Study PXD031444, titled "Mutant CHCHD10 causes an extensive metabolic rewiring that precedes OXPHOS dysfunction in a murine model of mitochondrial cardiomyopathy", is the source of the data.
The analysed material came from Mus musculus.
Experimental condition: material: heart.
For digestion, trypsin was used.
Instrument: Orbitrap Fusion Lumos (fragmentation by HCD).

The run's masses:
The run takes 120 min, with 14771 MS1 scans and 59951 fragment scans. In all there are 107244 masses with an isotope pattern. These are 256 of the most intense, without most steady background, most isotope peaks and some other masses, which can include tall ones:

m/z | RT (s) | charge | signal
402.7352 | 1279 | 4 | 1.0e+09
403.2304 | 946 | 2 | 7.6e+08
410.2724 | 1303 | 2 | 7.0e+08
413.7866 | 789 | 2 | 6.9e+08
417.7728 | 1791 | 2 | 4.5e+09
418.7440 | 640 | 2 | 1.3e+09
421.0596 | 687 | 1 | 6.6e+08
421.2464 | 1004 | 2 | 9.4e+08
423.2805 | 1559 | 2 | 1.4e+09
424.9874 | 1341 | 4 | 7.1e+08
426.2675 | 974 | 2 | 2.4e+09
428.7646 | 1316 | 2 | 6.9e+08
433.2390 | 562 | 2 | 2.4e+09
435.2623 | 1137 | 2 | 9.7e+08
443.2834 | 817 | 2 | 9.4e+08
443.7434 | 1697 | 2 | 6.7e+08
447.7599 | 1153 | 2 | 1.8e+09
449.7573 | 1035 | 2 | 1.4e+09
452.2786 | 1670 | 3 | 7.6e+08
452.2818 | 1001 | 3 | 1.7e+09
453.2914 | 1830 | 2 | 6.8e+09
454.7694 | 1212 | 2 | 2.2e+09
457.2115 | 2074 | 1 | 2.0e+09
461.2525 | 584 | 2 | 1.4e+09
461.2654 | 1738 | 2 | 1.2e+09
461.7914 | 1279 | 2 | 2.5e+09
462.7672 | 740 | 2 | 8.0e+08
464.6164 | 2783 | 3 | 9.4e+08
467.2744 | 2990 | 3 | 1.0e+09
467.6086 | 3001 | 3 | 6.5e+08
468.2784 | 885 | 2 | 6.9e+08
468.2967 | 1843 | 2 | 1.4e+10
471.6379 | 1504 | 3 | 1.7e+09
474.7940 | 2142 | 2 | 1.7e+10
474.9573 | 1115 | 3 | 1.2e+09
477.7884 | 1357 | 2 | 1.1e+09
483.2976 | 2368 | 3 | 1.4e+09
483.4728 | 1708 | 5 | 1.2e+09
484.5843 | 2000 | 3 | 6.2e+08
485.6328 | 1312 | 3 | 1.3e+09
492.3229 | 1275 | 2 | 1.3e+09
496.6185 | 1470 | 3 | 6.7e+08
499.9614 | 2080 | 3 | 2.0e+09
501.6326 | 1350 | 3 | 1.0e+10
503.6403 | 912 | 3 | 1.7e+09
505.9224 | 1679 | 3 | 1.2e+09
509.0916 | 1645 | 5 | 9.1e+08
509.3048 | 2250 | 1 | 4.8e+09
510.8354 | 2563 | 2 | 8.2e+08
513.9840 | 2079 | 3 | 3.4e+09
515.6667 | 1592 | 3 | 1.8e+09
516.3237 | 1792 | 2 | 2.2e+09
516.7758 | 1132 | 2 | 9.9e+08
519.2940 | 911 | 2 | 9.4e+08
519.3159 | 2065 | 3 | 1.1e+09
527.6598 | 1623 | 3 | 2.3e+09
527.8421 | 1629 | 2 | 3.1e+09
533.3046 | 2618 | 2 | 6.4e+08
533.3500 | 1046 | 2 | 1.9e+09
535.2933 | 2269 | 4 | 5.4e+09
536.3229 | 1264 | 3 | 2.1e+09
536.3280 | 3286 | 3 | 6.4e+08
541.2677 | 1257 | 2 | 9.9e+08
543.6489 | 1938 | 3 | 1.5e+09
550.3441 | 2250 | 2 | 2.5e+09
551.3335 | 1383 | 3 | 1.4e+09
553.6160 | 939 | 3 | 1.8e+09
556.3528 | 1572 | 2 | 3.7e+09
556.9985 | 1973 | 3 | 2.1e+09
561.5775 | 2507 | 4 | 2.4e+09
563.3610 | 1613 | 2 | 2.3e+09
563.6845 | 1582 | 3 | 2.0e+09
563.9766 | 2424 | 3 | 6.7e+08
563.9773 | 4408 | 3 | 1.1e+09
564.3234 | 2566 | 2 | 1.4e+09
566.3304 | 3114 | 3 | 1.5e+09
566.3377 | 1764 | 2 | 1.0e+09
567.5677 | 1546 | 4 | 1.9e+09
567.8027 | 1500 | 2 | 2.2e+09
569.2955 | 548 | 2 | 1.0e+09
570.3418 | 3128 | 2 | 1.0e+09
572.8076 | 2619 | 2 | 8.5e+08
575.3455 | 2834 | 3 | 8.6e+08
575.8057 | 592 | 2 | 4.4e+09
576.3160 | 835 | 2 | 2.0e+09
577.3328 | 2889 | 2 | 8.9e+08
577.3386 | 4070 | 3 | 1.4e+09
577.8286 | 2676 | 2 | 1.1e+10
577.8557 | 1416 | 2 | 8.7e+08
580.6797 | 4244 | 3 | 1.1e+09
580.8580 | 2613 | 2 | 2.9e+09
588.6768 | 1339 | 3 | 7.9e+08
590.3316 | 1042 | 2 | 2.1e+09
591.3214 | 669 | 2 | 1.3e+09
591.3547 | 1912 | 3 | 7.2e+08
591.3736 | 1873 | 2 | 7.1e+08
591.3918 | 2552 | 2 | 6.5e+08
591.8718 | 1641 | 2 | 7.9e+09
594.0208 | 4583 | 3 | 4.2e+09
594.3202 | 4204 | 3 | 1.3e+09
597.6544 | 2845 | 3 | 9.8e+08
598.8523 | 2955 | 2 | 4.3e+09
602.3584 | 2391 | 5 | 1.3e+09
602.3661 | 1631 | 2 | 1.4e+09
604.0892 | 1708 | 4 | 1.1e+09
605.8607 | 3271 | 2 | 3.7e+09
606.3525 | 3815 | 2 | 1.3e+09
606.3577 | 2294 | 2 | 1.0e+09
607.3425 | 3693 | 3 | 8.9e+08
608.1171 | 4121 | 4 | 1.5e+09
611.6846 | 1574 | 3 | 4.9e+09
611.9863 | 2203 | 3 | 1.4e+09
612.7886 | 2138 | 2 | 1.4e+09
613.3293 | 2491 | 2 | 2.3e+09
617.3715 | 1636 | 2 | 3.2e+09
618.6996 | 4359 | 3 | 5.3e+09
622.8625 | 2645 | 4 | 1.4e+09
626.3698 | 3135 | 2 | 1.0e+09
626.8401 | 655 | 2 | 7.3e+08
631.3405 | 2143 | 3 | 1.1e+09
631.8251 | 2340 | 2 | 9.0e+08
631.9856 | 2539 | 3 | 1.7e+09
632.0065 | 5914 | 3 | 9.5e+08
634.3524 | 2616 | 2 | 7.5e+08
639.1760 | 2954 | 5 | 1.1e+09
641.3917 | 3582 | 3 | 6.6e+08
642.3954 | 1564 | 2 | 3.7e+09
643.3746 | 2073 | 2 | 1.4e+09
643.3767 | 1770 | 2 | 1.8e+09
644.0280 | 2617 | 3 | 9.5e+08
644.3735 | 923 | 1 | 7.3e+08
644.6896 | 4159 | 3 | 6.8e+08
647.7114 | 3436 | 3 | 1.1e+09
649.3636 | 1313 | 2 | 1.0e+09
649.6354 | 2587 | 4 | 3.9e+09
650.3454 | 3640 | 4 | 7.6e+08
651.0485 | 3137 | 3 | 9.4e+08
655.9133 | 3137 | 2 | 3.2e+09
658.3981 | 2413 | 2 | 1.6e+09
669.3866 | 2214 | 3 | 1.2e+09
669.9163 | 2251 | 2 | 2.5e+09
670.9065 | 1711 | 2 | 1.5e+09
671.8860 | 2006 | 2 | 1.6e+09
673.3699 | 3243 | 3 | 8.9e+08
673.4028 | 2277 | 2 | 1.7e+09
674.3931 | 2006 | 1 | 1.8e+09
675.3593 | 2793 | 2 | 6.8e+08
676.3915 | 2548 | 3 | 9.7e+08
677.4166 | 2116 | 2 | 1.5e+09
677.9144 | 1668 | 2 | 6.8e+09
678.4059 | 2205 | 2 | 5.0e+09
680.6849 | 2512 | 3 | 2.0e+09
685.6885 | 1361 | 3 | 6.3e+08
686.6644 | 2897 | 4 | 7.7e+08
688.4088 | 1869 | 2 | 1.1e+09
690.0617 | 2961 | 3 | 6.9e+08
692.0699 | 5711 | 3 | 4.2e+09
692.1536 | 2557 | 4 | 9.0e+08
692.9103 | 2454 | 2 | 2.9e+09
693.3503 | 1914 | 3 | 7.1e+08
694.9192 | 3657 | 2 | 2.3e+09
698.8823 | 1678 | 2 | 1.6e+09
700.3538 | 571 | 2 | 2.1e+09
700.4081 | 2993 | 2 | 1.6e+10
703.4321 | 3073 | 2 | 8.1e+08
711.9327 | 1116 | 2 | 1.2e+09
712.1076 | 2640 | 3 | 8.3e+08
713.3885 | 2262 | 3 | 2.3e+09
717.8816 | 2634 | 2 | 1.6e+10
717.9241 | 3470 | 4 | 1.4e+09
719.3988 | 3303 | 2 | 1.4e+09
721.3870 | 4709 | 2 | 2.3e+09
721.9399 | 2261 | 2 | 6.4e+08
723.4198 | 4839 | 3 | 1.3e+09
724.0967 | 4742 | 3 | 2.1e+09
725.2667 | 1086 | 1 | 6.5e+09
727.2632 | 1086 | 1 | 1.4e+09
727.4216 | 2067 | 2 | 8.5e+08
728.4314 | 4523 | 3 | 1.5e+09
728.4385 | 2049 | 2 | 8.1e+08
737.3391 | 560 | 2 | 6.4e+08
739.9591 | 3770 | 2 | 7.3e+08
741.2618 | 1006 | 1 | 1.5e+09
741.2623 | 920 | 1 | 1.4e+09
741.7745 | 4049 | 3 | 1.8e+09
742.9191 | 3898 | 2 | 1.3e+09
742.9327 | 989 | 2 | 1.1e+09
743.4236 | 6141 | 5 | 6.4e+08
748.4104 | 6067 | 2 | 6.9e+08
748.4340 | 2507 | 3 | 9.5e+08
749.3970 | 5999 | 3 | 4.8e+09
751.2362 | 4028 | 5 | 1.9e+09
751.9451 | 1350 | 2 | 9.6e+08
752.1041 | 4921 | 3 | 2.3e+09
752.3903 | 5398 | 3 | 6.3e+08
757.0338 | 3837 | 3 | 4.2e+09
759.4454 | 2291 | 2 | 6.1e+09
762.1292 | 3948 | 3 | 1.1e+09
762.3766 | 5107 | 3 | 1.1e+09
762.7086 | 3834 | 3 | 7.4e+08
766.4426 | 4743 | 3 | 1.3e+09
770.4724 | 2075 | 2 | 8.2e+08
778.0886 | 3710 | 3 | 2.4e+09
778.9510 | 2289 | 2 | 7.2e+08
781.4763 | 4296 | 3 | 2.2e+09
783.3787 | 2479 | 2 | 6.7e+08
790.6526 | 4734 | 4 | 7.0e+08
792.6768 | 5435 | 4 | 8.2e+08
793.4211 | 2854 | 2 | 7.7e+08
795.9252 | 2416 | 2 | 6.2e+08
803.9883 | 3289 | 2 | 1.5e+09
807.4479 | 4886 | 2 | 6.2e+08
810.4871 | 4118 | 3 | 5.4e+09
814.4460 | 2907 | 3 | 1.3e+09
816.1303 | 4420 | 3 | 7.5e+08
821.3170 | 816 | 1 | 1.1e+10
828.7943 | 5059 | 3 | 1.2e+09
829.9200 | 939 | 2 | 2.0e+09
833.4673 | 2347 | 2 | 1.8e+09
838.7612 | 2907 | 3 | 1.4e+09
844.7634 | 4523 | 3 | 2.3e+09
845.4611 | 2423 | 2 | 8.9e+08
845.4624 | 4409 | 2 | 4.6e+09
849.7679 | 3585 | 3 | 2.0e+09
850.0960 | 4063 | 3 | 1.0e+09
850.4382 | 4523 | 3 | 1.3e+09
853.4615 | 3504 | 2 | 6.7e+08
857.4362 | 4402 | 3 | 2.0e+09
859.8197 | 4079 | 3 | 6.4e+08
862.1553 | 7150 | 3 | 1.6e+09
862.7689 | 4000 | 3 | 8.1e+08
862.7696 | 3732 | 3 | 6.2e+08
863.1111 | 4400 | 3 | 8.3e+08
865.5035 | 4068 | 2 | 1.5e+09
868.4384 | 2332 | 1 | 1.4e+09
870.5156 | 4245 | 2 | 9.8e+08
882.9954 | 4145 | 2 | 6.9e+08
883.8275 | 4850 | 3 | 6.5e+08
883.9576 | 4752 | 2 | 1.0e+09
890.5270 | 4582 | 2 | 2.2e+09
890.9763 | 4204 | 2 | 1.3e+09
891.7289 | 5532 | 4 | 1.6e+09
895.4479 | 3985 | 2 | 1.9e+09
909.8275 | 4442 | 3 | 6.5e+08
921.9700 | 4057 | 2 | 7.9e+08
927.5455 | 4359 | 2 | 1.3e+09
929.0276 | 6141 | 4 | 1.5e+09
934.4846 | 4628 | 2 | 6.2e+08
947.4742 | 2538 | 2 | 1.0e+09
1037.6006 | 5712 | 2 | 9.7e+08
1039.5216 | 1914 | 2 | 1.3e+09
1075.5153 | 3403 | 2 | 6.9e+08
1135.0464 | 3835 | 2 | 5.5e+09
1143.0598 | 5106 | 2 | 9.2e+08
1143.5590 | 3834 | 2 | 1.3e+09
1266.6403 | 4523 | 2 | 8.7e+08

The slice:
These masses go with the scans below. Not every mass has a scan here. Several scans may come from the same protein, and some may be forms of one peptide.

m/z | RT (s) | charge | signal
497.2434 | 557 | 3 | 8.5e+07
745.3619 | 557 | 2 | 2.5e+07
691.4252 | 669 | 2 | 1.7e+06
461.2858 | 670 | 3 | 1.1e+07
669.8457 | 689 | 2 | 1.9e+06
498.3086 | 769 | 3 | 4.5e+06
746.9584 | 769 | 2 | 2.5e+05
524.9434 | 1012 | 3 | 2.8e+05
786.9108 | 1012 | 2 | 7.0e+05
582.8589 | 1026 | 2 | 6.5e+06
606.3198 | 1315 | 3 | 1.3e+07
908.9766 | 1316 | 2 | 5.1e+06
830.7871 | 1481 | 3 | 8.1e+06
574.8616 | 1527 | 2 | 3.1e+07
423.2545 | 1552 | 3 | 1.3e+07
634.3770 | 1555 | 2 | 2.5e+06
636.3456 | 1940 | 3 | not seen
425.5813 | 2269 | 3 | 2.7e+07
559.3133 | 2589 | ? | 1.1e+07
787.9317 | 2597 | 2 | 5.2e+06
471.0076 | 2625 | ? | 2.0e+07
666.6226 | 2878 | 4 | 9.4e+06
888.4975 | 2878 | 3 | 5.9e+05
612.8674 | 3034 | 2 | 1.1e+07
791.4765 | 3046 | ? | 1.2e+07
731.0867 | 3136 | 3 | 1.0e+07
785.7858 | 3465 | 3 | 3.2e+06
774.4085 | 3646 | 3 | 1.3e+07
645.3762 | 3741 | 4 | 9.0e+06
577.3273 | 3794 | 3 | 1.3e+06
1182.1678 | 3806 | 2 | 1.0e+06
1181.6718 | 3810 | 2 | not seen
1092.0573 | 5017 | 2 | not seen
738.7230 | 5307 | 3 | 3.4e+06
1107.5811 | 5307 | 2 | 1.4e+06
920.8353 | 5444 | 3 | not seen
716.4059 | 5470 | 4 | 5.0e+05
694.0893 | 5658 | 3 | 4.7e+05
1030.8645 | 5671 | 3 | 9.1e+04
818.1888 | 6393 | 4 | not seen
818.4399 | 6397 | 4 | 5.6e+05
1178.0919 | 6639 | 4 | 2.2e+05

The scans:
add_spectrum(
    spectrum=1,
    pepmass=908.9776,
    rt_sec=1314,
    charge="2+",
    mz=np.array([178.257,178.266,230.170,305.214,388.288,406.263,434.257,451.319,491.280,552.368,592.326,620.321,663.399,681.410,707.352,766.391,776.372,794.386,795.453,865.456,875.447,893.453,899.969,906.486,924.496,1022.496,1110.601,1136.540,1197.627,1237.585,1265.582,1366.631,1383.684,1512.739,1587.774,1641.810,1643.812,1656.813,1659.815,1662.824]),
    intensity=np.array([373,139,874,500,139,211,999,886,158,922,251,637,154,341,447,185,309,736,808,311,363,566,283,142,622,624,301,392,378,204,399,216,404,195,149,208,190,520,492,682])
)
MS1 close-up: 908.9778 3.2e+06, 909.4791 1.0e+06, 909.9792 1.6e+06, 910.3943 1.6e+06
Identified fragments: 305.214 tag ion, 406.263 a1, 434.257 b1, 451.319 y1, 491.280 b2, 552.368 y2, 592.326 a3, 620.321 b3, 663.399 y3-H2O, 681.410 y3, 707.352 b4, 766.391 a5, 776.372 b5-H2O, 794.386 b5, 795.453 y4, 865.456 a6, 875.447 b6-H2O, 893.453 b6, 899.969 prec-H2O^2, 906.486 y5-H2O, 924.496 y5, 1022.496 b7, 1110.601 y7, 1136.540 b8, 1197.627 y8, 1237.585 a9, 1265.582 b9, 1366.631 b10, 1383.684 y10
Sequences that fit:
- (tmtpro)-EGESSVENETK(tmtpro) (99%)
Source protein: Caveolae-associated protein 2 (Cavin2, Q63918)

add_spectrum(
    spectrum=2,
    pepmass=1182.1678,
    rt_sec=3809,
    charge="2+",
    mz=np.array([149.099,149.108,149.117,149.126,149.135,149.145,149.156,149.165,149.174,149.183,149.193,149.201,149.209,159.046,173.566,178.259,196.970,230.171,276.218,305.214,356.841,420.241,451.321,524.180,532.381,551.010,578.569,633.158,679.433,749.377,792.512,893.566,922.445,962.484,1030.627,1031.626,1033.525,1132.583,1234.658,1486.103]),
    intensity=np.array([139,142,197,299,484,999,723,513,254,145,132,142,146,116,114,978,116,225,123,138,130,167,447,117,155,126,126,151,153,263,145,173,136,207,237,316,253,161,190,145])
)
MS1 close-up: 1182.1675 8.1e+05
Identified fragments: 305.214 tag ion, 420.241 b1, 451.321 y1, 679.433 y3, 749.377 b4, 792.512 y4, 893.566 y5, 962.484 b6, 1030.627 y6, 1031.626 y6 iso1, 1033.525 b7, 1132.583 b8
Sequences that fit:
- (tmtpro)-DNSQVNAVTVHTLLDK(tmtpro) via the M+1 peak (99%)
Source protein: Caveolae-associated protein 2 (Cavin2, Q63918)

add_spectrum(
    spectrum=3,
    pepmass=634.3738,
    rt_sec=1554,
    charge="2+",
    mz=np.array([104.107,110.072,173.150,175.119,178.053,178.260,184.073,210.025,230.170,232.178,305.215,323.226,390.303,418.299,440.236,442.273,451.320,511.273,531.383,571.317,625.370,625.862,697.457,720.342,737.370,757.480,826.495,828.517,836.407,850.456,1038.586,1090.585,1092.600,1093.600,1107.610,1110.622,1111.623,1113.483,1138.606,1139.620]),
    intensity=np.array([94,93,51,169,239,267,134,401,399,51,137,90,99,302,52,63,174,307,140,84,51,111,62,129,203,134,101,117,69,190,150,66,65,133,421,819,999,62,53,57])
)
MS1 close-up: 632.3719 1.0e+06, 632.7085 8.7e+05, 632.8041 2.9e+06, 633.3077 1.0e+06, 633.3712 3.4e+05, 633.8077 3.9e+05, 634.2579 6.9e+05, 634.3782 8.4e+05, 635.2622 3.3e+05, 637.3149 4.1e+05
Identified fragments: 110.072 immonium H, 175.119 y1, 305.215 tag ion, 390.303 a1, 418.299 b1, 440.236 y3, 511.273 y4, 531.383 b2, 625.370 prec-H2O^2, 625.862 prec-NH3^2, 720.342 y6-NH3, 737.370 y6, 757.480 b4, 828.517 b5, 850.456 y7
Sequences that fit:
- (tmtpro)-ILPEAHQR (98%)
Source protein: Valine--tRNA ligase (Vars1, Q9Z1Q9)

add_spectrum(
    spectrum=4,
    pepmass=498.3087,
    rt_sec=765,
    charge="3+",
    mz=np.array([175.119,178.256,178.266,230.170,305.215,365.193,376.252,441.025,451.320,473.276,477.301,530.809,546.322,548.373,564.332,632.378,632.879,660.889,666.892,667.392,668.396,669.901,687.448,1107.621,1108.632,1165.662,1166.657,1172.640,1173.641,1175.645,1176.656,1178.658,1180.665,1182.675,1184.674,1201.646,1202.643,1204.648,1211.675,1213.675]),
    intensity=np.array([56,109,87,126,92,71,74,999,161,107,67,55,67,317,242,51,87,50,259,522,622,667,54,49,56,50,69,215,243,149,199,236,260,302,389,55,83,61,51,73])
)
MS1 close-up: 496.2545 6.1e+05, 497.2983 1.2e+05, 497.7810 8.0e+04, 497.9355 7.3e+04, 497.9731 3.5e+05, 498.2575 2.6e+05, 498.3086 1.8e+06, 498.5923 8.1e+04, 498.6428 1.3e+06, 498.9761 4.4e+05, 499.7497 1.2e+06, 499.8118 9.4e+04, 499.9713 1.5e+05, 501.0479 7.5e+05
Identified fragments: 305.215 tag ion, 376.252 b1, 451.320 y1, 473.276 b6^2, 477.301 b2, 546.322 b3-H2O, 548.373 y2, 564.332 b3, 687.448 y3-NH3
Sequences that fit:
- (tmtpro)-ATSPQRPK(tmtpro) (90%)
Source protein: Myelin-associated oligodendrocyte basic protein (Mobp, Q9D2P8)

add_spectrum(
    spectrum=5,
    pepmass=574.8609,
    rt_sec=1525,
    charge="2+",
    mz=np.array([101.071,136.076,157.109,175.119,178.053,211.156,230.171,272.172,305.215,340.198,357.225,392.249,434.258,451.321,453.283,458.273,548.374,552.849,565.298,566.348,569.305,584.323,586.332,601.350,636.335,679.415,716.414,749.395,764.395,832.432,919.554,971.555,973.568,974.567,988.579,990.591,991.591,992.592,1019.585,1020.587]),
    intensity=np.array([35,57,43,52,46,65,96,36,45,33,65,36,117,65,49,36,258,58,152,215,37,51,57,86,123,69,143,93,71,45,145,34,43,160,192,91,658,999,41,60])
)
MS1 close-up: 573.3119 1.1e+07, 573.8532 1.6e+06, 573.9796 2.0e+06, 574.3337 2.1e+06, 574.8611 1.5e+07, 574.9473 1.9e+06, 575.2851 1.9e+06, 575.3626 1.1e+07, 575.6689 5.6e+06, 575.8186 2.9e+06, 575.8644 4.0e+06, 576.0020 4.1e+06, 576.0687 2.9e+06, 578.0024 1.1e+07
Identified fragments: 305.215 tag ion, 340.198 b3-NH3, 357.225 b3, 451.321 y1, 453.283 b4-NH3, 548.374 y2, 566.348 prec-NH3^2, 584.323 b5-NH3, 601.350 b5, 679.415 y3
Sequences that fit:
- RVTIMPK(tmtpro) (98%)
Source protein: Histone H3.3 (H3-3a, P84244) (or a close relative)

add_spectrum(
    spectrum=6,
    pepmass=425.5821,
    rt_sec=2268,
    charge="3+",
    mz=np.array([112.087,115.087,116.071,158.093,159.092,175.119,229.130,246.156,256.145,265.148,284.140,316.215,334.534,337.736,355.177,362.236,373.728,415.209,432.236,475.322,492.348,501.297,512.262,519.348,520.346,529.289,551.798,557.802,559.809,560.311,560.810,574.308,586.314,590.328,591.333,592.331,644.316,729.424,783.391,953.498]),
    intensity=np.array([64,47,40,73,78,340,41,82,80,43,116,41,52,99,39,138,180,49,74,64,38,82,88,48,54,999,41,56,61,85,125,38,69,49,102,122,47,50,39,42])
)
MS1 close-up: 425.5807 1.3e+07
Identified fragments: 112.087 immonium R-NH3, 158.093 y1-NH3, 159.092 immonium W, 175.119 y1, 229.130 y2-NH3, 246.156 y2, 256.145 internal PW-CO, 265.148 y4^2, 284.140 internal PW, 316.215 b3^2, 355.177 internal PWA, 362.236 b1, 373.728 b4^2, 415.209 y3-NH3, 432.236 y3, 475.322 b2, 512.262 y4-NH3, 529.289 y4, 644.316 y5, 729.424 b4-NH3, 783.391 y6-NH3
Sequences that fit:
- (tmtpro)-GLRDPWAR (99%)
Source protein: NADH dehydrogenase [ubiquinone] 1 beta subcomplex subunit 3 (Ndufb3, Q9CQZ6)

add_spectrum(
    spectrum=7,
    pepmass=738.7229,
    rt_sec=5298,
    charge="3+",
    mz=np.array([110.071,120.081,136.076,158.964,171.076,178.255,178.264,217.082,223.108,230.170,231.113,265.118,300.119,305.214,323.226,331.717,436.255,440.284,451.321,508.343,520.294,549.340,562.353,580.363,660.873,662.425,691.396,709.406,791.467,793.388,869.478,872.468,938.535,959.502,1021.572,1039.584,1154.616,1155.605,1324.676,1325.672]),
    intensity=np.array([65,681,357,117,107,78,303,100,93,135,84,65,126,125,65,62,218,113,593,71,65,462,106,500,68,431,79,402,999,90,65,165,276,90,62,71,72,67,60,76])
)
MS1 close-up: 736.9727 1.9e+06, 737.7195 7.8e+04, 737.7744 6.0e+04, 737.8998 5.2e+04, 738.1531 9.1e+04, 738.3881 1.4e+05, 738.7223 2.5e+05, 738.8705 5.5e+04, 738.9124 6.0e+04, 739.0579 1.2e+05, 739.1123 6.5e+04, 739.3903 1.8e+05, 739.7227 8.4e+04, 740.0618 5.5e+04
Identified fragments: 120.081 immonium F, 136.076 immonium Y, 217.082 internal TD, 305.214 tag ion, 436.255 b1, 451.321 y1, 549.340 b2, 562.353 y2-H2O, 580.363 y2, 662.425 b3, 691.396 y3-H2O, 709.406 y3, 791.467 b4, 872.468 y4, 938.535 b5, 959.502 y5, 1021.572 b6-H2O, 1039.584 b6, 1154.616 b7, 1324.676 b9-H2O, 1325.672 b9-H2O iso1
Sequences that fit:
- (tmtpro)-MLLEFTDTSYEEK(tmtpro) (99%)
Source protein: Glutathione S-transferase Mu 5 (Gstm5, P48774)

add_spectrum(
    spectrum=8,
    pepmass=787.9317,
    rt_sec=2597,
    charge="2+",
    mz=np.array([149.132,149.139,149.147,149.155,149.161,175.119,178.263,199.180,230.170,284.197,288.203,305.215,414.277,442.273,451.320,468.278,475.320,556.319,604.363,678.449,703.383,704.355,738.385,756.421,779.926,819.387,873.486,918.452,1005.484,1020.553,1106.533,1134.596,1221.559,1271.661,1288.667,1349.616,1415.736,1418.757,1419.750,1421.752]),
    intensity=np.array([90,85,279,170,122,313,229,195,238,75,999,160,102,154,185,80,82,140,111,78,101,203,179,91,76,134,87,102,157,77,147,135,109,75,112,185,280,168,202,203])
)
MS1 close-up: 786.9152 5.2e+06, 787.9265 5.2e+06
Identified fragments: 175.119 y1, 288.203 y2, 305.215 tag ion, 414.277 a1, 442.273 b1, 556.319 b2, 703.383 b3
Sequences that fit:
- (tmtpro)-HNFGPITTDIR (98%)
Source protein: Mitochondrial peptide methionine sulfoxide reductase (Msra, Q9D6Y7)

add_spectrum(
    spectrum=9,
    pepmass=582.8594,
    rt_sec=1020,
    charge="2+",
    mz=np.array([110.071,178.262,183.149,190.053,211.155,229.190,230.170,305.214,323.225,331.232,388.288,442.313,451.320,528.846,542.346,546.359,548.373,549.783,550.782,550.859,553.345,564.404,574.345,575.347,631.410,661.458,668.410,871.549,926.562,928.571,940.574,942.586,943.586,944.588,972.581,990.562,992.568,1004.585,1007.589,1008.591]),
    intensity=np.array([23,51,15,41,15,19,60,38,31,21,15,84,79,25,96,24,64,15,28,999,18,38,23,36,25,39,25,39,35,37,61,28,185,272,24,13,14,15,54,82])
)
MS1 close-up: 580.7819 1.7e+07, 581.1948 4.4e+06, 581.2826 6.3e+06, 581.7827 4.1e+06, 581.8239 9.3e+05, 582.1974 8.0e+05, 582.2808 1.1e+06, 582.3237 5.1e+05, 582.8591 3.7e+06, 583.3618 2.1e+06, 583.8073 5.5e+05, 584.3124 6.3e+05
Identified fragments: 305.214 tag ion, 451.320 y1, 548.373 y2, 550.859 prec-CH4SO^2, 553.345 b5-CH4SO, 574.345 prec-NH3^2, 631.410 y3-CH4SO, 1008.591 y6
Sequences that fit:
- RVTIM(ox)PK(tmtpro) (50%)
Source protein: Histone H3.3 (H3-3a, P84244) (or a close relative), if the peptide is right

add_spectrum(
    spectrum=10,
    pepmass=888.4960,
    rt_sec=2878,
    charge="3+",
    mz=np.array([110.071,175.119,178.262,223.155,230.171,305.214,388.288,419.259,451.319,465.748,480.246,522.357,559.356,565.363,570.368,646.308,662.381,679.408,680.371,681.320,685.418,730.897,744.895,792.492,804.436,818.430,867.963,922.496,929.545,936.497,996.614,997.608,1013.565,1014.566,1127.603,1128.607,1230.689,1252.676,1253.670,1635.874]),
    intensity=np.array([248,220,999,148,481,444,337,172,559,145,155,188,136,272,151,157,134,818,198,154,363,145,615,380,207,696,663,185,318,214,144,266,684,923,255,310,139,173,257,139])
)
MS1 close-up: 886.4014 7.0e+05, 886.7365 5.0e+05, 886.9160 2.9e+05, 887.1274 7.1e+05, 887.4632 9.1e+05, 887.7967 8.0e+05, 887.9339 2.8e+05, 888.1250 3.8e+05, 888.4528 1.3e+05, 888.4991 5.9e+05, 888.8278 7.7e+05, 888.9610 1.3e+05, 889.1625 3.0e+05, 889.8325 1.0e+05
Identified fragments: 110.071 immonium H, 305.214 tag ion, 419.259 b1, 451.319 y1, 565.363 y2, 662.381 y3-NH3, 679.408 y3, 680.371 b6^2, 744.895 b7^2, 792.492 y4, 818.430 b8^2, 867.963 b9^2, 929.545 y5, 936.497 b10^2, 996.614 b3-H2O, 997.608 b3-NH3, 1230.689 b5, 1635.874 b8
Sequences that fit:
- (tmtpro)-NYK(tmtpro)SEEEFVHINNK(tmtpro) (99%)
Source protein: Lysine--tRNA ligase (Kars1, Q99MN1)

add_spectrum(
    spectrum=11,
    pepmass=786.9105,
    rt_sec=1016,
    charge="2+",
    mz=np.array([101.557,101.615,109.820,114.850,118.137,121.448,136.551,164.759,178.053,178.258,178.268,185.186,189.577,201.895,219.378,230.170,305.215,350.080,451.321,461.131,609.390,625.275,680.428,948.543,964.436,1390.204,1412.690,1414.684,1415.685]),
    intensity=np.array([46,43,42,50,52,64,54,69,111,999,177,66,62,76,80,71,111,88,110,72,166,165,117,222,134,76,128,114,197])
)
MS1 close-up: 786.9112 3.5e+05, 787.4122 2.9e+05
Identified fragments: 305.215 tag ion, 451.321 y1, 609.390 y3, 625.275 b2, 680.428 y4, 948.543 y7, 964.436 b6
Sequences that fit:
- (tmtpro)-C(cam)C(cam)PGNAGTK(tmtpro) (99%)
Source protein: EKC/KEOPS complex subunit Lage3 (Lage3, Q9CR70)

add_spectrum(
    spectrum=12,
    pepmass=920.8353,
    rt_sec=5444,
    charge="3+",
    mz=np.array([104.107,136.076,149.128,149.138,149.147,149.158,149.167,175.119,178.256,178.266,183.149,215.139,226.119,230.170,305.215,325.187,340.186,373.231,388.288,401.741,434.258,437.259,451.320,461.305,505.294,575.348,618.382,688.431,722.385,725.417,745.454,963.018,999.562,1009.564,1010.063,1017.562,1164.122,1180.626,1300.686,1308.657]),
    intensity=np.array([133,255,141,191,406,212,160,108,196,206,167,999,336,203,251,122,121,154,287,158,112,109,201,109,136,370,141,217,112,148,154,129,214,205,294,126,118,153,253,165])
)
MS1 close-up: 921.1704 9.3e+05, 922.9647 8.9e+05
Identified fragments: 175.119 y1, 305.215 tag ion, 434.258 b1, 505.294 b2, 618.382 b3, 722.385 y6, 963.018 b13^2, 1308.657 y11
Sequences that fit:
- (tmtpro)-EAIK(tmtpro)GAGTDEAC(cam)LIEIFASR via the M+1 peak (90%)
Source protein: Annexin A11 (Anxa11, P97384)

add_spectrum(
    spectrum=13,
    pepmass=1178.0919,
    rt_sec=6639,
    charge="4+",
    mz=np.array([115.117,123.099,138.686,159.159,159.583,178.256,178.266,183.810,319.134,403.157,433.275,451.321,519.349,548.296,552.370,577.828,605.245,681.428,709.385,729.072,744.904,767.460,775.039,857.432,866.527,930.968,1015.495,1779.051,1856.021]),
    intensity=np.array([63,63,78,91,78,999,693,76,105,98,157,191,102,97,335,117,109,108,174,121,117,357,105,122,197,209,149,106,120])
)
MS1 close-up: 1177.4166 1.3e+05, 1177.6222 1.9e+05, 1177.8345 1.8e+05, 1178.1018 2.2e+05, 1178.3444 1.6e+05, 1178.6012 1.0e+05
Identified fragments: no assignments
Sequences that fit: not identified

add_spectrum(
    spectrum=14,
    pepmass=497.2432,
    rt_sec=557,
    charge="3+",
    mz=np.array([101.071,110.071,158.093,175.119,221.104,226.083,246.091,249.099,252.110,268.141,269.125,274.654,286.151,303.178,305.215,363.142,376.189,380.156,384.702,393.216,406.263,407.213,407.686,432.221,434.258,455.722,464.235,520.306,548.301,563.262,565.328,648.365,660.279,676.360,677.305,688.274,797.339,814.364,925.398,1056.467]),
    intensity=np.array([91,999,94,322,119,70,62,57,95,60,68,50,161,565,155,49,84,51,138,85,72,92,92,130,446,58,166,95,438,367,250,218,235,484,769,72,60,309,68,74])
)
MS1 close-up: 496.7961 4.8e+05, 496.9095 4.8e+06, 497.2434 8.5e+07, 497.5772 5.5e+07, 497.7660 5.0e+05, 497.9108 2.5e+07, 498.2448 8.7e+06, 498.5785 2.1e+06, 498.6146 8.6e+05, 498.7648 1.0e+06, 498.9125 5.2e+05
Identified fragments: 101.071 immonium Q, 110.071 immonium H, 158.093 y1-NH3, 175.119 y1, 246.091 internal NM, 252.110 internal HN, 286.151 y2-NH3, 303.178 y2, 305.215 tag ion, 406.263 a1, 407.213 b4^2, 407.686 y6^2, 432.221 y3, 434.258 b1, 455.722 b5-NH3^2, 464.235 b5^2, 520.306 a2, 548.301 b2, 563.262 y4, 648.365 a3, 660.279 y5-NH3, 676.360 b3, 677.305 y5, 797.339 y6-NH3, 814.364 y6, 925.398 y7-NH3, 1056.467 y8
Sequences that fit:
- (tmtpro)-ENQHNMEQR (99%)
Source protein: Caveolae-associated protein 2 (Cavin2, Q63918)

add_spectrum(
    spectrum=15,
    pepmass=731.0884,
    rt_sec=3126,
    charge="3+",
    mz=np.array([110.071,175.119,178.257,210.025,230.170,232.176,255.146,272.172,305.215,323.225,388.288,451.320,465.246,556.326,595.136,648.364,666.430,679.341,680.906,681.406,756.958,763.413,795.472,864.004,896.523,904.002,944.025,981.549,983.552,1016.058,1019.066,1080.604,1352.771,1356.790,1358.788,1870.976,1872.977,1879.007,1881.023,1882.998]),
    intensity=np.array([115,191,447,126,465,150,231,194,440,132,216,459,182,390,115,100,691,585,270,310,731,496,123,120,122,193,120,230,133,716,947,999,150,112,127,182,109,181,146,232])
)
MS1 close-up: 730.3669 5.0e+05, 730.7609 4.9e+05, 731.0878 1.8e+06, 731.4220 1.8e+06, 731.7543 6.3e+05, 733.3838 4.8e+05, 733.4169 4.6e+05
Identified fragments: 175.119 y1, 255.146 y2-NH3, 272.172 y2, 305.215 tag ion, 465.246 b1, 556.326 b4^2, 648.364 b6^2, 666.430 y6, 679.341 b3, 756.958 y11^2, 763.413 b8^2, 795.472 y7, 864.004 y13^2, 896.523 y8, 904.002 b11^2, 983.552 y9, 1080.604 y10
Sequences that fit:
- (tmtpro)-C(cam)VDK(tmtpro)PSTEPLALPR (99%)
Source protein: A-kinase anchor protein 1, mitochondrial (Akap1, O08715)

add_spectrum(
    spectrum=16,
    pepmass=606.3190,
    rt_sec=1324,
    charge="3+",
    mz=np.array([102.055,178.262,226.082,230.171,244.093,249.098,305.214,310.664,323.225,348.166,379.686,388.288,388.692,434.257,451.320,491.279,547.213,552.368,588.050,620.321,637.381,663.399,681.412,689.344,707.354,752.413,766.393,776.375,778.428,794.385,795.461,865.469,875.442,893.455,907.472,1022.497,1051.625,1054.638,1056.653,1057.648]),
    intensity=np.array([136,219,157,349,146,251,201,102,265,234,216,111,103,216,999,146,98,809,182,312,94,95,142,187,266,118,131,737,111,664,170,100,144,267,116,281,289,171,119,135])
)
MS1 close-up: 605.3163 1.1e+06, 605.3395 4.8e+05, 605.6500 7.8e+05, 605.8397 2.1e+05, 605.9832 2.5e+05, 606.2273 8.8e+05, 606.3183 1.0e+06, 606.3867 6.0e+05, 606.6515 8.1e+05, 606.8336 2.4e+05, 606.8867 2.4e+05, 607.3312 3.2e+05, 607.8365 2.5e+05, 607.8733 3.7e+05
Same neutral mass as scan 1, in a different charge state and at about the same time. Recurring here: scan 1's b4, b5, b6, b7, y1, y2, y3 and y4.
Identified fragments: 102.055 immonium E, 226.082 internal EN-H2O, 244.093 internal EN, 305.214 tag ion, 434.257 b1, 451.320 y1, 491.279 b2, 552.368 y2, 620.321 b3, 663.399 y3-H2O, 681.412 y3, 689.344 b4-H2O, 707.354 b4, 766.393 a5, 776.375 b5-H2O, 778.428 y4-NH3, 794.385 b5, 795.461 y4, 875.442 b6-H2O, 893.455 b6, 907.472 y5-NH3, 1022.497 b7
Sequences that fit:
- (tmtpro)-EGESSVENETK(tmtpro) (99%)
Source protein: Caveolae-associated protein 2 (Cavin2, Q63918)

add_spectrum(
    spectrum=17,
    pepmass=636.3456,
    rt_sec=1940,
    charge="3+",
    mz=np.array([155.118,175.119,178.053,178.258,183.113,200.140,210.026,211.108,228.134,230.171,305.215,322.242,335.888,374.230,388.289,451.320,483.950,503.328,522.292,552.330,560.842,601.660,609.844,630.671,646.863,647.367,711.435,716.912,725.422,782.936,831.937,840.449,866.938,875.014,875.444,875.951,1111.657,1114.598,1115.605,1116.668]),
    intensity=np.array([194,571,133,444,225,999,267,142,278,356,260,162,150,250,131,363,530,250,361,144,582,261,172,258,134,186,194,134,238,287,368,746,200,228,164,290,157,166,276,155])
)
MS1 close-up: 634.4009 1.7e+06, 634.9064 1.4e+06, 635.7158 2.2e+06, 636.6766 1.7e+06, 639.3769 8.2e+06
Identified fragments: 175.119 y1, 200.140 a2, 211.108 b2-NH3, 228.134 b2, 305.215 tag ion, 503.328 y5^2, 522.292 y10^3, 552.330 y6-NH3^2, 560.842 y6^2, 609.844 y7-NH3^2, 630.671 prec-NH3^3, 716.912 y9-NH3^2, 725.422 y9^2, 782.936 y10^2, 831.937 y11-NH3^2, 840.449 y11^2
Sequences that fit:
- NLDDTIDDEK(tmtpro)LRR (99%)
Source protein: Polyadenylate-binding protein (Pabpc4, Q6PHQ9)

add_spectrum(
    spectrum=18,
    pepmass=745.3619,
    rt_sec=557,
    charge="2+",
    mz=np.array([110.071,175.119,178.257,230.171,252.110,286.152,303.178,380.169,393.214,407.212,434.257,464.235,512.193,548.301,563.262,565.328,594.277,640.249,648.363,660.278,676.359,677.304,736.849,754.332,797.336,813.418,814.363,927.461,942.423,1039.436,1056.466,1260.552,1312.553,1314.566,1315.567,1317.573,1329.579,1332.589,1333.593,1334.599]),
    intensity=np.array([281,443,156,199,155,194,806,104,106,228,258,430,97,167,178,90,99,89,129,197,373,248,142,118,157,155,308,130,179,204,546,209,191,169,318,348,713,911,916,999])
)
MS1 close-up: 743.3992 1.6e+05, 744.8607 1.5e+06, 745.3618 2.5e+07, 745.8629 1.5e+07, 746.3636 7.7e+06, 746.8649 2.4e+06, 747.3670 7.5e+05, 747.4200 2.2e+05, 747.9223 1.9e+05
Same neutral mass as scan 14, in a different charge state and at about the same time. Recurring here: that scan's b4^2, b5^2, y1, y2, y4, y5, y6 and y8.
Identified fragments: 110.071 immonium H, 175.119 y1, 252.110 internal HN, 286.152 y2-NH3, 303.178 y2, 380.169 internal NQH, 407.212 b4^2, 434.257 b1, 464.235 b5^2, 512.193 internal HNME, 548.301 b2, 563.262 y4, 594.277 b7^2, 648.363 a3, 660.278 y5-NH3, 676.359 b3, 677.304 y5, 736.849 prec-NH3^2, 797.336 y6-NH3, 813.418 b4, 814.363 y6, 927.461 b5, 942.423 y7, 1039.436 y8-NH3, 1056.466 y8
Sequences that fit:
- (tmtpro)-ENQHNMEQR (99%)
Source protein: Caveolae-associated protein 2 (Cavin2, Q63918)

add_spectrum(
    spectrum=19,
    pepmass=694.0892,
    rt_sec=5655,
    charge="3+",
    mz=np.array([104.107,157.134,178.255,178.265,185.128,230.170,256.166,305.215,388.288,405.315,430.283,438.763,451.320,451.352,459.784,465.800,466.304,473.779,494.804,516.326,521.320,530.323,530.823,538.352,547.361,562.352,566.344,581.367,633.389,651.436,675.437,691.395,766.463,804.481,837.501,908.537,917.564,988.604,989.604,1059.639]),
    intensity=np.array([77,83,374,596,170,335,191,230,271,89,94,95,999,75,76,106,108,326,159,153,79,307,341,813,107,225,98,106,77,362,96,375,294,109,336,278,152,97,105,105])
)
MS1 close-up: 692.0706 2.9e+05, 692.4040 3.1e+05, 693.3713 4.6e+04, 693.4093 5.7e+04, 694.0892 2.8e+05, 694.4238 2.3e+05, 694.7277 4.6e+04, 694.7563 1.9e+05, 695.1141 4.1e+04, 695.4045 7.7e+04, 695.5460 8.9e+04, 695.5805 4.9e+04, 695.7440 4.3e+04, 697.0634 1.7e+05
Identified fragments: 157.134 internal LA-CO, 185.128 internal LA, 256.166 internal LAA, 305.215 tag ion, 451.320 y1, 494.804 b6^2, 530.323 b7^2, 530.823 b7^2 iso1, 538.352 y2, 562.352 b2, 651.436 y3, 675.437 internal K(tmtpro)EI, 691.395 b3, 766.463 y4, 804.481 b4, 837.501 y5, 908.537 y6, 917.564 b5, 988.604 b6, 989.604 b6 iso1, 1059.639 b7
Sequences that fit:
- EK(tmtpro)EILAAIAADLSK(tmtpro) (99%)
Source protein: Aldehyde dehydrogenase family 3 member A2 (Aldh3a2, P47740)

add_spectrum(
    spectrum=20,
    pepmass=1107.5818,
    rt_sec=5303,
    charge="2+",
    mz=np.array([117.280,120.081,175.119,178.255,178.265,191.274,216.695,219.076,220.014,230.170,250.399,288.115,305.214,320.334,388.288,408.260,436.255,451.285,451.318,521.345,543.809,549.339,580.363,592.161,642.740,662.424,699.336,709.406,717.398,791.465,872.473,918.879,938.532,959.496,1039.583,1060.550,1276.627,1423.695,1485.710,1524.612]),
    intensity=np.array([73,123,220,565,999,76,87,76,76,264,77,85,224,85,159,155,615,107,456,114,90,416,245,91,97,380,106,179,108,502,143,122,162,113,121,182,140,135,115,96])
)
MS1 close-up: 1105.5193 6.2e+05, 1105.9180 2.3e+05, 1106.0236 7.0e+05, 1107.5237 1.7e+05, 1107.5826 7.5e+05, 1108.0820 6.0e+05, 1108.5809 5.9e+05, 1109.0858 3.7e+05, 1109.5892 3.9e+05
Same neutral mass as scan 7, in a different charge state and at about the same time. Shared peaks include scan 7's b4, b5, b6, y1, y2, y3, y4 and y5.
Identified fragments: 120.081 immonium F, 305.214 tag ion, 408.260 a1, 436.255 b1, 451.318 y1, 521.345 a2, 549.339 b2, 580.363 y2, 662.424 b3, 709.406 y3, 791.465 b4, 872.473 y4, 938.532 b5, 959.496 y5, 1039.583 b6, 1060.550 y6, 1276.627 y8, 1423.695 y9
Sequences that fit:
- (tmtpro)-MLLEFTDTSYEEK(tmtpro) (99%)
Source protein: Glutathione S-transferase Mu 5 (Gstm5, P48774)

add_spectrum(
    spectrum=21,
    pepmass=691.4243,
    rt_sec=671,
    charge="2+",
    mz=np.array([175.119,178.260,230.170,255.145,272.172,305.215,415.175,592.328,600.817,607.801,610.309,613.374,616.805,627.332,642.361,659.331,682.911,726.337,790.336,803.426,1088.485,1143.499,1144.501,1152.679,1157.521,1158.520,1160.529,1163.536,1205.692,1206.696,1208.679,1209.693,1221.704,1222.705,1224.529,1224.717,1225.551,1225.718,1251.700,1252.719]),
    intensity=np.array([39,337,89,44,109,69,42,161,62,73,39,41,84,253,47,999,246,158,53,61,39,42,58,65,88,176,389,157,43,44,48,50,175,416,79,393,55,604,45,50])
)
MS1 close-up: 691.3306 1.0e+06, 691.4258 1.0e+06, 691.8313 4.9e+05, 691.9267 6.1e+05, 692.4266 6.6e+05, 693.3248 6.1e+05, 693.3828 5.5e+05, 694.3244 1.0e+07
Identified fragments: 175.119 y1, 255.145 y2-NH3, 272.172 y2, 305.215 tag ion, 682.911 prec-NH3^2
Sequences that fit:
- (tmtpro)-STGGK(tmtpro)APR (90%)
Source protein: Histone H3.3 (H3-3a, P84244) (or a close relative)

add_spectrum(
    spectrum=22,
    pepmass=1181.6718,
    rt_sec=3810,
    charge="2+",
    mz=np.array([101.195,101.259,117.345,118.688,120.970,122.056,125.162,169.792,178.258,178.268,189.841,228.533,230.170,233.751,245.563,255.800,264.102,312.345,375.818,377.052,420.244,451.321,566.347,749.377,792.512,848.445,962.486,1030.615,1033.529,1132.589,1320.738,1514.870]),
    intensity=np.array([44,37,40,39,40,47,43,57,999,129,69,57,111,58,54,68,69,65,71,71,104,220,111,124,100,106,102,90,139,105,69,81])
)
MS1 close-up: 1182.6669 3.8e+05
Identified fragments: 420.244 b1, 451.321 y1, 566.347 y2, 749.377 b4, 792.512 y4, 848.445 b5, 962.486 b6, 1030.615 y6, 1033.529 b7, 1132.589 b8, 1514.870 y11
Sequences that fit:
- (tmtpro)-DNSQVNAVTVHTLLDK(tmtpro) (99%)
Source protein: Caveolae-associated protein 2 (Cavin2, Q63918)

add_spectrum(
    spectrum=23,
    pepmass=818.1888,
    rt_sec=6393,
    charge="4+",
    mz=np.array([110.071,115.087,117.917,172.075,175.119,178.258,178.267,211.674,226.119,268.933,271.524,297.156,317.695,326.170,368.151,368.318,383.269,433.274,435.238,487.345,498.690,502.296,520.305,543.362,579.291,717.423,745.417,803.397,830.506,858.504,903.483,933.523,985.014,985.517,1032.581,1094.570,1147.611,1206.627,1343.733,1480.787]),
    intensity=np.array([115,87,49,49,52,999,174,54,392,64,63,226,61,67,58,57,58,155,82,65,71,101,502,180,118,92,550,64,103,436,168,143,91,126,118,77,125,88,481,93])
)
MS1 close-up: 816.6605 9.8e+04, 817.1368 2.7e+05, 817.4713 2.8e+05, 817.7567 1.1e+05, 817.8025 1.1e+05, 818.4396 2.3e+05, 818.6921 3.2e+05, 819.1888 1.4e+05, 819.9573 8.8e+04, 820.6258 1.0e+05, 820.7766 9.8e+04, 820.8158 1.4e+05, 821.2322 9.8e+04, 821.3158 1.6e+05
Identified fragments: 110.071 immonium H, 175.119 y1, 226.119 internal PQ, 297.156 internal PQA, 326.170 internal PVE, 433.274 b1, 502.296 b2-H2O, 520.305 b2, 543.362 y5, 717.423 a4, 745.417 b4, 830.506 a5, 858.504 b5, 903.483 y17^2, 933.523 y9, 985.014 y18^2, 985.517 y18^2 iso1, 1032.581 y10, 1147.611 y11, 1206.627 y22^2, 1343.733 y13, 1480.787 y14
Sequences that fit:
- (tmtpro)-QSPQLPQAFYPVEHPVDVAFGDILAAR (99%)
Source protein: Peptidyl-glycine alpha-amidating monooxygenase (Pam, P97467)

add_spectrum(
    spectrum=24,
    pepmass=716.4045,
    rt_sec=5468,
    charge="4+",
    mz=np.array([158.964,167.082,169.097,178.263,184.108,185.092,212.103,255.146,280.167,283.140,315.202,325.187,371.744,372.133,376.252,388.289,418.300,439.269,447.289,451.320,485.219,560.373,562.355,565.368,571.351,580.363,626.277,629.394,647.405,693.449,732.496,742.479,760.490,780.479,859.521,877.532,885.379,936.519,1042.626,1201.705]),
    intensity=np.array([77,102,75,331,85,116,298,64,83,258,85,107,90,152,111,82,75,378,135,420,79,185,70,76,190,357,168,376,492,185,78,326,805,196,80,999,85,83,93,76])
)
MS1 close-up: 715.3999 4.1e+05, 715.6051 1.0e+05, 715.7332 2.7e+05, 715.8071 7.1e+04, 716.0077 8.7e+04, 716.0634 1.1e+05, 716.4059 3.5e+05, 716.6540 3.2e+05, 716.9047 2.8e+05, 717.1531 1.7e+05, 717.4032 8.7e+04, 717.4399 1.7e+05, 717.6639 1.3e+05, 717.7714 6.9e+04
Identified fragments: no assignments
Sequences that fit: no reliable match

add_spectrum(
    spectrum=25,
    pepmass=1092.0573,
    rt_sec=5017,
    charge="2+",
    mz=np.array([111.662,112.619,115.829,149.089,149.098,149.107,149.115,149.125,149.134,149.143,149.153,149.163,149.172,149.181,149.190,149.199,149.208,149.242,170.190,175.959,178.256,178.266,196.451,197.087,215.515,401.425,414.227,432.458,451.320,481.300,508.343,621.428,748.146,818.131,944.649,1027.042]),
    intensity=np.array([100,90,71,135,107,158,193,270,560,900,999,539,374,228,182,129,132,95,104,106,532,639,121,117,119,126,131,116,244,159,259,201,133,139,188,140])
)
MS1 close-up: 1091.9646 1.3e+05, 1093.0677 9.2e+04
Identified fragments: no assignments
Sequences that fit: no confident match

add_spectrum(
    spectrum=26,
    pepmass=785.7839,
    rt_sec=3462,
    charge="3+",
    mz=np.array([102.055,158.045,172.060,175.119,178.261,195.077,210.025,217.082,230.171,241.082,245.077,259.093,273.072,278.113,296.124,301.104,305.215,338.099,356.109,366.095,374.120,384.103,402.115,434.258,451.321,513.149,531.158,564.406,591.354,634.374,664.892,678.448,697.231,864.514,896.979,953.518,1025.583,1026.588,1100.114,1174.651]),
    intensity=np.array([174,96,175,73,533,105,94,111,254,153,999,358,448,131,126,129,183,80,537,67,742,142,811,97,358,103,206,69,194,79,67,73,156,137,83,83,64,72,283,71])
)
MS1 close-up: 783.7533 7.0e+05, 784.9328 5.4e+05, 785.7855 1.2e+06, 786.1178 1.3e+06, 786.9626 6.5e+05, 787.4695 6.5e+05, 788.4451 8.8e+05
Identified fragments: 102.055 immonium E, 305.215 tag ion, 434.258 b1, 451.321 y1, 564.406 y2, 591.354 b5^2, 634.374 b3, 664.892 b6^2, 678.448 y3, 864.514 y5, 1174.651 y7
Sequences that fit:
- (tmtpro)-ETVK(tmtpro)DFYGENIK(tmtpro) (90%)
Source protein: Aldehyde dehydrogenase family 3 member A2 (Aldh3a2, P47740)

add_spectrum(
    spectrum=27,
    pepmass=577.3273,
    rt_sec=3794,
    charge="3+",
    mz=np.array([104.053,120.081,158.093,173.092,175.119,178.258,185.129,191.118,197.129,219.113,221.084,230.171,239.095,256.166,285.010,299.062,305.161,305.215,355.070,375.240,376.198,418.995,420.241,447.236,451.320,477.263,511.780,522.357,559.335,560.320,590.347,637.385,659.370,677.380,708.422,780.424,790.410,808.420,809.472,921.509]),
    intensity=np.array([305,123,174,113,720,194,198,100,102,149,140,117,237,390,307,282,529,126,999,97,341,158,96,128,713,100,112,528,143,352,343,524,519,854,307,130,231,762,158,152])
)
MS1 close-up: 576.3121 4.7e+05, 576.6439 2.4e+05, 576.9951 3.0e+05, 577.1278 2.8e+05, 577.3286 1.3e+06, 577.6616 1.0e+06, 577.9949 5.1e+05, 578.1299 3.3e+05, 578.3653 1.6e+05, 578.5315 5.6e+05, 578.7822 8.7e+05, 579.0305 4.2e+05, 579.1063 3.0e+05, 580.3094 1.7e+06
Identified fragments: 104.053 immonium M, 173.092 internal TA, 305.215 tag ion, 420.241 b1, 451.320 y1, 477.263 b2, 522.357 y2, 590.347 b3, 637.385 y3, 659.370 b4-H2O, 677.380 b4, 708.422 y4, 780.424 a5, 790.410 b5-H2O, 808.420 b5, 809.472 y5, 921.509 b6
Sequences that fit:
- (tmtpro)-DGISMLTADAK(tmtpro) (99%)
Source protein: Junctional adhesion molecule A (F11r, O88792)

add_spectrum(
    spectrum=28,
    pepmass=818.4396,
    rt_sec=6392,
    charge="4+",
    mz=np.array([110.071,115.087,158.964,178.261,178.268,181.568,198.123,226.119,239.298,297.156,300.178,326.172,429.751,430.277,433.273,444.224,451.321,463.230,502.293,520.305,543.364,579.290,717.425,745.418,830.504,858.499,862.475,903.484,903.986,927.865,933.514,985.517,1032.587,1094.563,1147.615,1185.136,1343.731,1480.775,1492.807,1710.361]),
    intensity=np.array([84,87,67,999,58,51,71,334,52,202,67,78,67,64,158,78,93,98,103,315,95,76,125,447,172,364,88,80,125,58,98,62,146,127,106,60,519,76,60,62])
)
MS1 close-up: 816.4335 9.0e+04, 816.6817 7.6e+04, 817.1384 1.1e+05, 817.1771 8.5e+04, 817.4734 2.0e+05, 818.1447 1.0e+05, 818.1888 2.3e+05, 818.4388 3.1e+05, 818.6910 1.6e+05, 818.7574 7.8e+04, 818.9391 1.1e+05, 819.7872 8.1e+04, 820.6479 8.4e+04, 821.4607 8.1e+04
Identified fragments: 110.071 immonium H, 198.123 internal PQ-CO, 226.119 internal PQ, 297.156 internal PQA, 326.172 internal PVE, 430.277 y4, 433.273 b1, 444.224 internal PQAF, 463.230 internal PVEH, 502.293 b2-H2O, 520.305 b2, 543.364 y5, 717.425 a4, 745.418 b4, 830.504 a5, 858.499 b5, 862.475 y8, 903.484 y17^2, 903.986 y17^2 iso1, 933.514 y9, 1032.587 y10, 1147.615 y11, 1343.731 y13, 1480.775 y14
Sequences that fit:
- (tmtpro)-QSPQLPQAFYPVEHPVDVAFGDILAAR via the M+1 peak (98%)
Source protein: Peptidyl-glycine alpha-amidating monooxygenase (Pam, P97467)

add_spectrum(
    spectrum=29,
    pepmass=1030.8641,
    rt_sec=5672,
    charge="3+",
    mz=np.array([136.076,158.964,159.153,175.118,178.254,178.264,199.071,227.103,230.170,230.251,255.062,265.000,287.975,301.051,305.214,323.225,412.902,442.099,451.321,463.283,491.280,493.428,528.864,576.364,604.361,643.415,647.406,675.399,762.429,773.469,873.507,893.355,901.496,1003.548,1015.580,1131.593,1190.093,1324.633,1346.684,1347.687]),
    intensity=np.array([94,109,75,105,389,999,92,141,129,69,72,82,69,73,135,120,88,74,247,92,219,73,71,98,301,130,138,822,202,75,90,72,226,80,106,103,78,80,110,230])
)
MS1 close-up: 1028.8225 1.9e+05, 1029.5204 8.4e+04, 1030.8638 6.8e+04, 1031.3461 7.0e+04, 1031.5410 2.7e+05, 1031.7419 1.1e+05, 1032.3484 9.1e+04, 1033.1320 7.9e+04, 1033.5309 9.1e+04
Identified fragments: 175.118 y1, 305.214 tag ion, 463.283 a2, 491.280 b2, 576.364 a3, 604.361 b3, 643.415 y5, 647.406 a4, 675.399 b4, 873.507 y7, 901.496 b6, 1131.593 y9, 1346.684 y11
Sequences that fit:
- (tmtpro)-GELAPELGEDTQSLSQEETELELLR (90%)
Source protein: DNA polymerase delta subunit 4 (Pold4, Q9CWP8)

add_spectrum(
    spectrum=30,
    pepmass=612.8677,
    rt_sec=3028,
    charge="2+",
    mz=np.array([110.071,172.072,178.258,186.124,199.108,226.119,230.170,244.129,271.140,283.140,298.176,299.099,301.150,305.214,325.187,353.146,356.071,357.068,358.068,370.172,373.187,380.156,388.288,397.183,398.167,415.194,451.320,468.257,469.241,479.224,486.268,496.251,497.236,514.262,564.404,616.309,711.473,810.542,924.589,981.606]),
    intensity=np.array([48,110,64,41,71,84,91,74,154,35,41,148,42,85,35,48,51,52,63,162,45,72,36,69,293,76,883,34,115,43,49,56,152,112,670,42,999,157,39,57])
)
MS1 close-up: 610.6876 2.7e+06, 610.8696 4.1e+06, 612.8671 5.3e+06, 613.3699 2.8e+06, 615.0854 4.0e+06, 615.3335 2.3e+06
Identified fragments: 172.072 internal GN, 226.119 b3-H2O, 244.129 b3, 271.140 internal VGN, 283.140 b4-H2O, 301.150 b4, 305.214 tag ion, 397.183 b5-H2O, 398.167 b5-NH3, 415.194 b5, 451.320 y1, 486.268 a6, 496.251 b6-H2O, 497.236 b6-NH3, 514.262 b6, 564.404 y2, 711.473 y3, 810.542 y4, 924.589 y5, 981.606 y6
Sequences that fit:
- SGVGNVFIK(tmtpro) (99%)
Source protein: Polyadenylate-binding protein (Pabpc4, Q6PHQ9)

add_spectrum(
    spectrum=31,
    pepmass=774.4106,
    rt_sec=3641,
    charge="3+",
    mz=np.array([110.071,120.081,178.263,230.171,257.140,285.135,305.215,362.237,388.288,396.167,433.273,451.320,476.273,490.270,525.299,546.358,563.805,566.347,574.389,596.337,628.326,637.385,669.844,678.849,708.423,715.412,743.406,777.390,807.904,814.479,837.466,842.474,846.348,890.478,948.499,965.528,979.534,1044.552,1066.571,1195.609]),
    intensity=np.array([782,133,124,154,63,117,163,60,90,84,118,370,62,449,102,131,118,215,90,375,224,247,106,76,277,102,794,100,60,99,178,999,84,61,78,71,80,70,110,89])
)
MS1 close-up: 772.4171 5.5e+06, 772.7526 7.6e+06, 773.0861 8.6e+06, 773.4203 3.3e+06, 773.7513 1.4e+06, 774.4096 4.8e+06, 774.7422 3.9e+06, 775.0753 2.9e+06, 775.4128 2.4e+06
Identified fragments: 110.071 immonium H, 120.081 immonium F, 257.140 internal HF-CO, 285.135 internal HF, 305.215 tag ion, 362.237 b1, 451.320 y1, 490.270 b6^2, 525.299 b2, 563.805 b7^2, 566.347 y2, 596.337 b3, 628.326 b8^2, 637.385 y3, 669.844 b9-H2O^2, 678.849 b9^2, 708.423 y4, 715.412 a4, 743.406 b4, 814.479 a5, 837.466 y5, 842.474 b5, 948.499 y6-NH3, 965.528 y6, 979.534 b6, 1066.571 y7, 1195.609 y8
Sequences that fit:
- (tmtpro)-GYAFVHFETQEAADK(tmtpro) (99%)
Source protein: Polyadenylate-binding protein (Pabpc4, Q6PHQ9)

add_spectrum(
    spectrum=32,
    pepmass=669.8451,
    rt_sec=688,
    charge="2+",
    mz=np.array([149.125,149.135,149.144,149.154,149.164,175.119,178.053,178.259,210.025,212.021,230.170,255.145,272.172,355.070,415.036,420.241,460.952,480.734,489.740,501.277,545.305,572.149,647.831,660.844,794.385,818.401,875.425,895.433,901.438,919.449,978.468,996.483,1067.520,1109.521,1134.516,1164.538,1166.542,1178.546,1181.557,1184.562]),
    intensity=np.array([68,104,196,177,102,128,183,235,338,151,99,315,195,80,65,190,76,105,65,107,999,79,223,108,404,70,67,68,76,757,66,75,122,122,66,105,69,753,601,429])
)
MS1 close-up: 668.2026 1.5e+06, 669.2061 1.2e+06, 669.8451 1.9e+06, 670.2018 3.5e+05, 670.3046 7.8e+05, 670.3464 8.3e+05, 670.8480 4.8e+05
Identified fragments: 175.119 y1, 255.145 y2-NH3, 272.172 y2, 420.241 b1, 545.305 y5, 660.844 prec-H2O^2, 794.385 b5, 818.401 y8, 895.433 b6, 901.438 y9-H2O, 919.449 y9, 978.468 b7-H2O, 996.483 b7, 1067.520 b8
Sequences that fit:
- (tmtpro)-DTGTDTTAPR (99%)
Source protein: Microtubule-associated protein 6 (Map6, Q7TSJ2)

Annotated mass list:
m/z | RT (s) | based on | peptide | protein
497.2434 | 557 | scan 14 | (tmtpro)-ENQHNMEQR | Cavin2
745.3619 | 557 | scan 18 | (tmtpro)-ENQHNMEQR | Cavin2
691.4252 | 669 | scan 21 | (tmtpro)-STGGK(tmtpro)APR | H3-3a (or a close relative)
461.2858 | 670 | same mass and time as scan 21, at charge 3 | (tmtpro)-STGGK(tmtpro)APR | H3-3a (or a close relative)
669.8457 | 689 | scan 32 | (tmtpro)-DTGTDTTAPR | Map6
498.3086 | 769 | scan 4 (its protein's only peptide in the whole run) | (tmtpro)-ATSPQRPK(tmtpro) | Mobp (rests on one peptide)
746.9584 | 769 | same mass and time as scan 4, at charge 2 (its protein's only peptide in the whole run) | (tmtpro)-ATSPQRPK(tmtpro) | Mobp (rests on one peptide)
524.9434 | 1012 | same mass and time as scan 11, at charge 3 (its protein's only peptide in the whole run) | (tmtpro)-C(cam)C(cam)PGNAGTK(tmtpro) | Lage3 (rests on one peptide)
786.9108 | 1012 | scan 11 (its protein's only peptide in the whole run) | (tmtpro)-C(cam)C(cam)PGNAGTK(tmtpro) | Lage3 (rests on one peptide)
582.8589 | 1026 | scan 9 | RVTIM(ox)PK(tmtpro) (only a guess) | H3-3a (or a close relative), if the peptide is right
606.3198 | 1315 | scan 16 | (tmtpro)-EGESSVENETK(tmtpro) | Cavin2
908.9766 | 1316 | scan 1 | (tmtpro)-EGESSVENETK(tmtpro) | Cavin2
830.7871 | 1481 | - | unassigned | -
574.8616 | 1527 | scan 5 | RVTIMPK(tmtpro) | H3-3a (or a close relative)
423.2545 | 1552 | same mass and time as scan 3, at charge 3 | (tmtpro)-ILPEAHQR | Vars1
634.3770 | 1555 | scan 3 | (tmtpro)-ILPEAHQR | Vars1
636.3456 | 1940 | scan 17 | NLDDTIDDEK(tmtpro)LRR | Pabpc4
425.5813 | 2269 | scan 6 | (tmtpro)-GLRDPWAR | Ndufb3
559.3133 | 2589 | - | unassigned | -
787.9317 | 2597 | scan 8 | (tmtpro)-HNFGPITTDIR | Msra
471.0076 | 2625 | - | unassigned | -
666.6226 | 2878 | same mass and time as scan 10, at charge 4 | (tmtpro)-NYK(tmtpro)SEEEFVHINNK(tmtpro) | Kars1
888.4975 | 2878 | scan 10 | (tmtpro)-NYK(tmtpro)SEEEFVHINNK(tmtpro) | Kars1
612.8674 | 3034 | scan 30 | SGVGNVFIK(tmtpro) | Pabpc4
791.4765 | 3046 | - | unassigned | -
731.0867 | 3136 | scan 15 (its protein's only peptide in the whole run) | (tmtpro)-C(cam)VDK(tmtpro)PSTEPLALPR | Akap1 (rests on one peptide)
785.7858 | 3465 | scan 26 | (tmtpro)-ETVK(tmtpro)DFYGENIK(tmtpro) | Aldh3a2
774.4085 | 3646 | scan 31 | (tmtpro)-GYAFVHFETQEAADK(tmtpro) | Pabpc4
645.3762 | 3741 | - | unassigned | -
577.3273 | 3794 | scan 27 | (tmtpro)-DGISMLTADAK(tmtpro) | F11r
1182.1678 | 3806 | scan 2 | (tmtpro)-DNSQVNAVTVHTLLDK(tmtpro) via the M+1 peak | Cavin2
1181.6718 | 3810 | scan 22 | (tmtpro)-DNSQVNAVTVHTLLDK(tmtpro) | Cavin2
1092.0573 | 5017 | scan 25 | unassigned | -
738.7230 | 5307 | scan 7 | (tmtpro)-MLLEFTDTSYEEK(tmtpro) | Gstm5
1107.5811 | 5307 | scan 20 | (tmtpro)-MLLEFTDTSYEEK(tmtpro) | Gstm5
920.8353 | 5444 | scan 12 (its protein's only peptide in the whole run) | (tmtpro)-EAIK(tmtpro)GAGTDEAC(cam)LIEIFASR via the M+1 peak | Anxa11 (rests on one peptide)
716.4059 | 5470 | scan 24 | unassigned | -
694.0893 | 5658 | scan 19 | EK(tmtpro)EILAAIAADLSK(tmtpro) | Aldh3a2
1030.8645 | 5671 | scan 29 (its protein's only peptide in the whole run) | (tmtpro)-GELAPELGEDTQSLSQEETELELLR | Pold4 (rests on one peptide)
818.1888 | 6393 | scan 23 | (tmtpro)-QSPQLPQAFYPVEHPVDVAFGDILAAR | Pam
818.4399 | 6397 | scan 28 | (tmtpro)-QSPQLPQAFYPVEHPVDVAFGDILAAR via the M+1 peak | Pam
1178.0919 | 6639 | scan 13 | unassigned | -

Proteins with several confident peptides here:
- Scans 1, 2, 14, 16, 18 and 22: 3 peptides of Caveolae-associated protein 2 (Cavin2, Q63918). These scans cover residues 49-64, 74-82 and 304-314 of its 418 residues.
- Scans 5 and 21: 2 peptides of Histone H3.3 (H3-3a, P84244). These scans cover residues 11-18 and 117-123 of its 136 residues. Each could also come from a close relative. Scan 9 may belong here too.
- Scans 17, 30 and 31: 3 peptides of Polyadenylate-binding protein (Pabpc4, Q6PHQ9). These scans cover residues 96-104, 139-153 and 300-312 of its 660 residues.
- Scans 19 and 26: 2 peptides of Aldehyde dehydrogenase family 3 member A2 (Aldh3a2, P47740). These scans cover residues 38-51 and 263-274 of its 484 residues.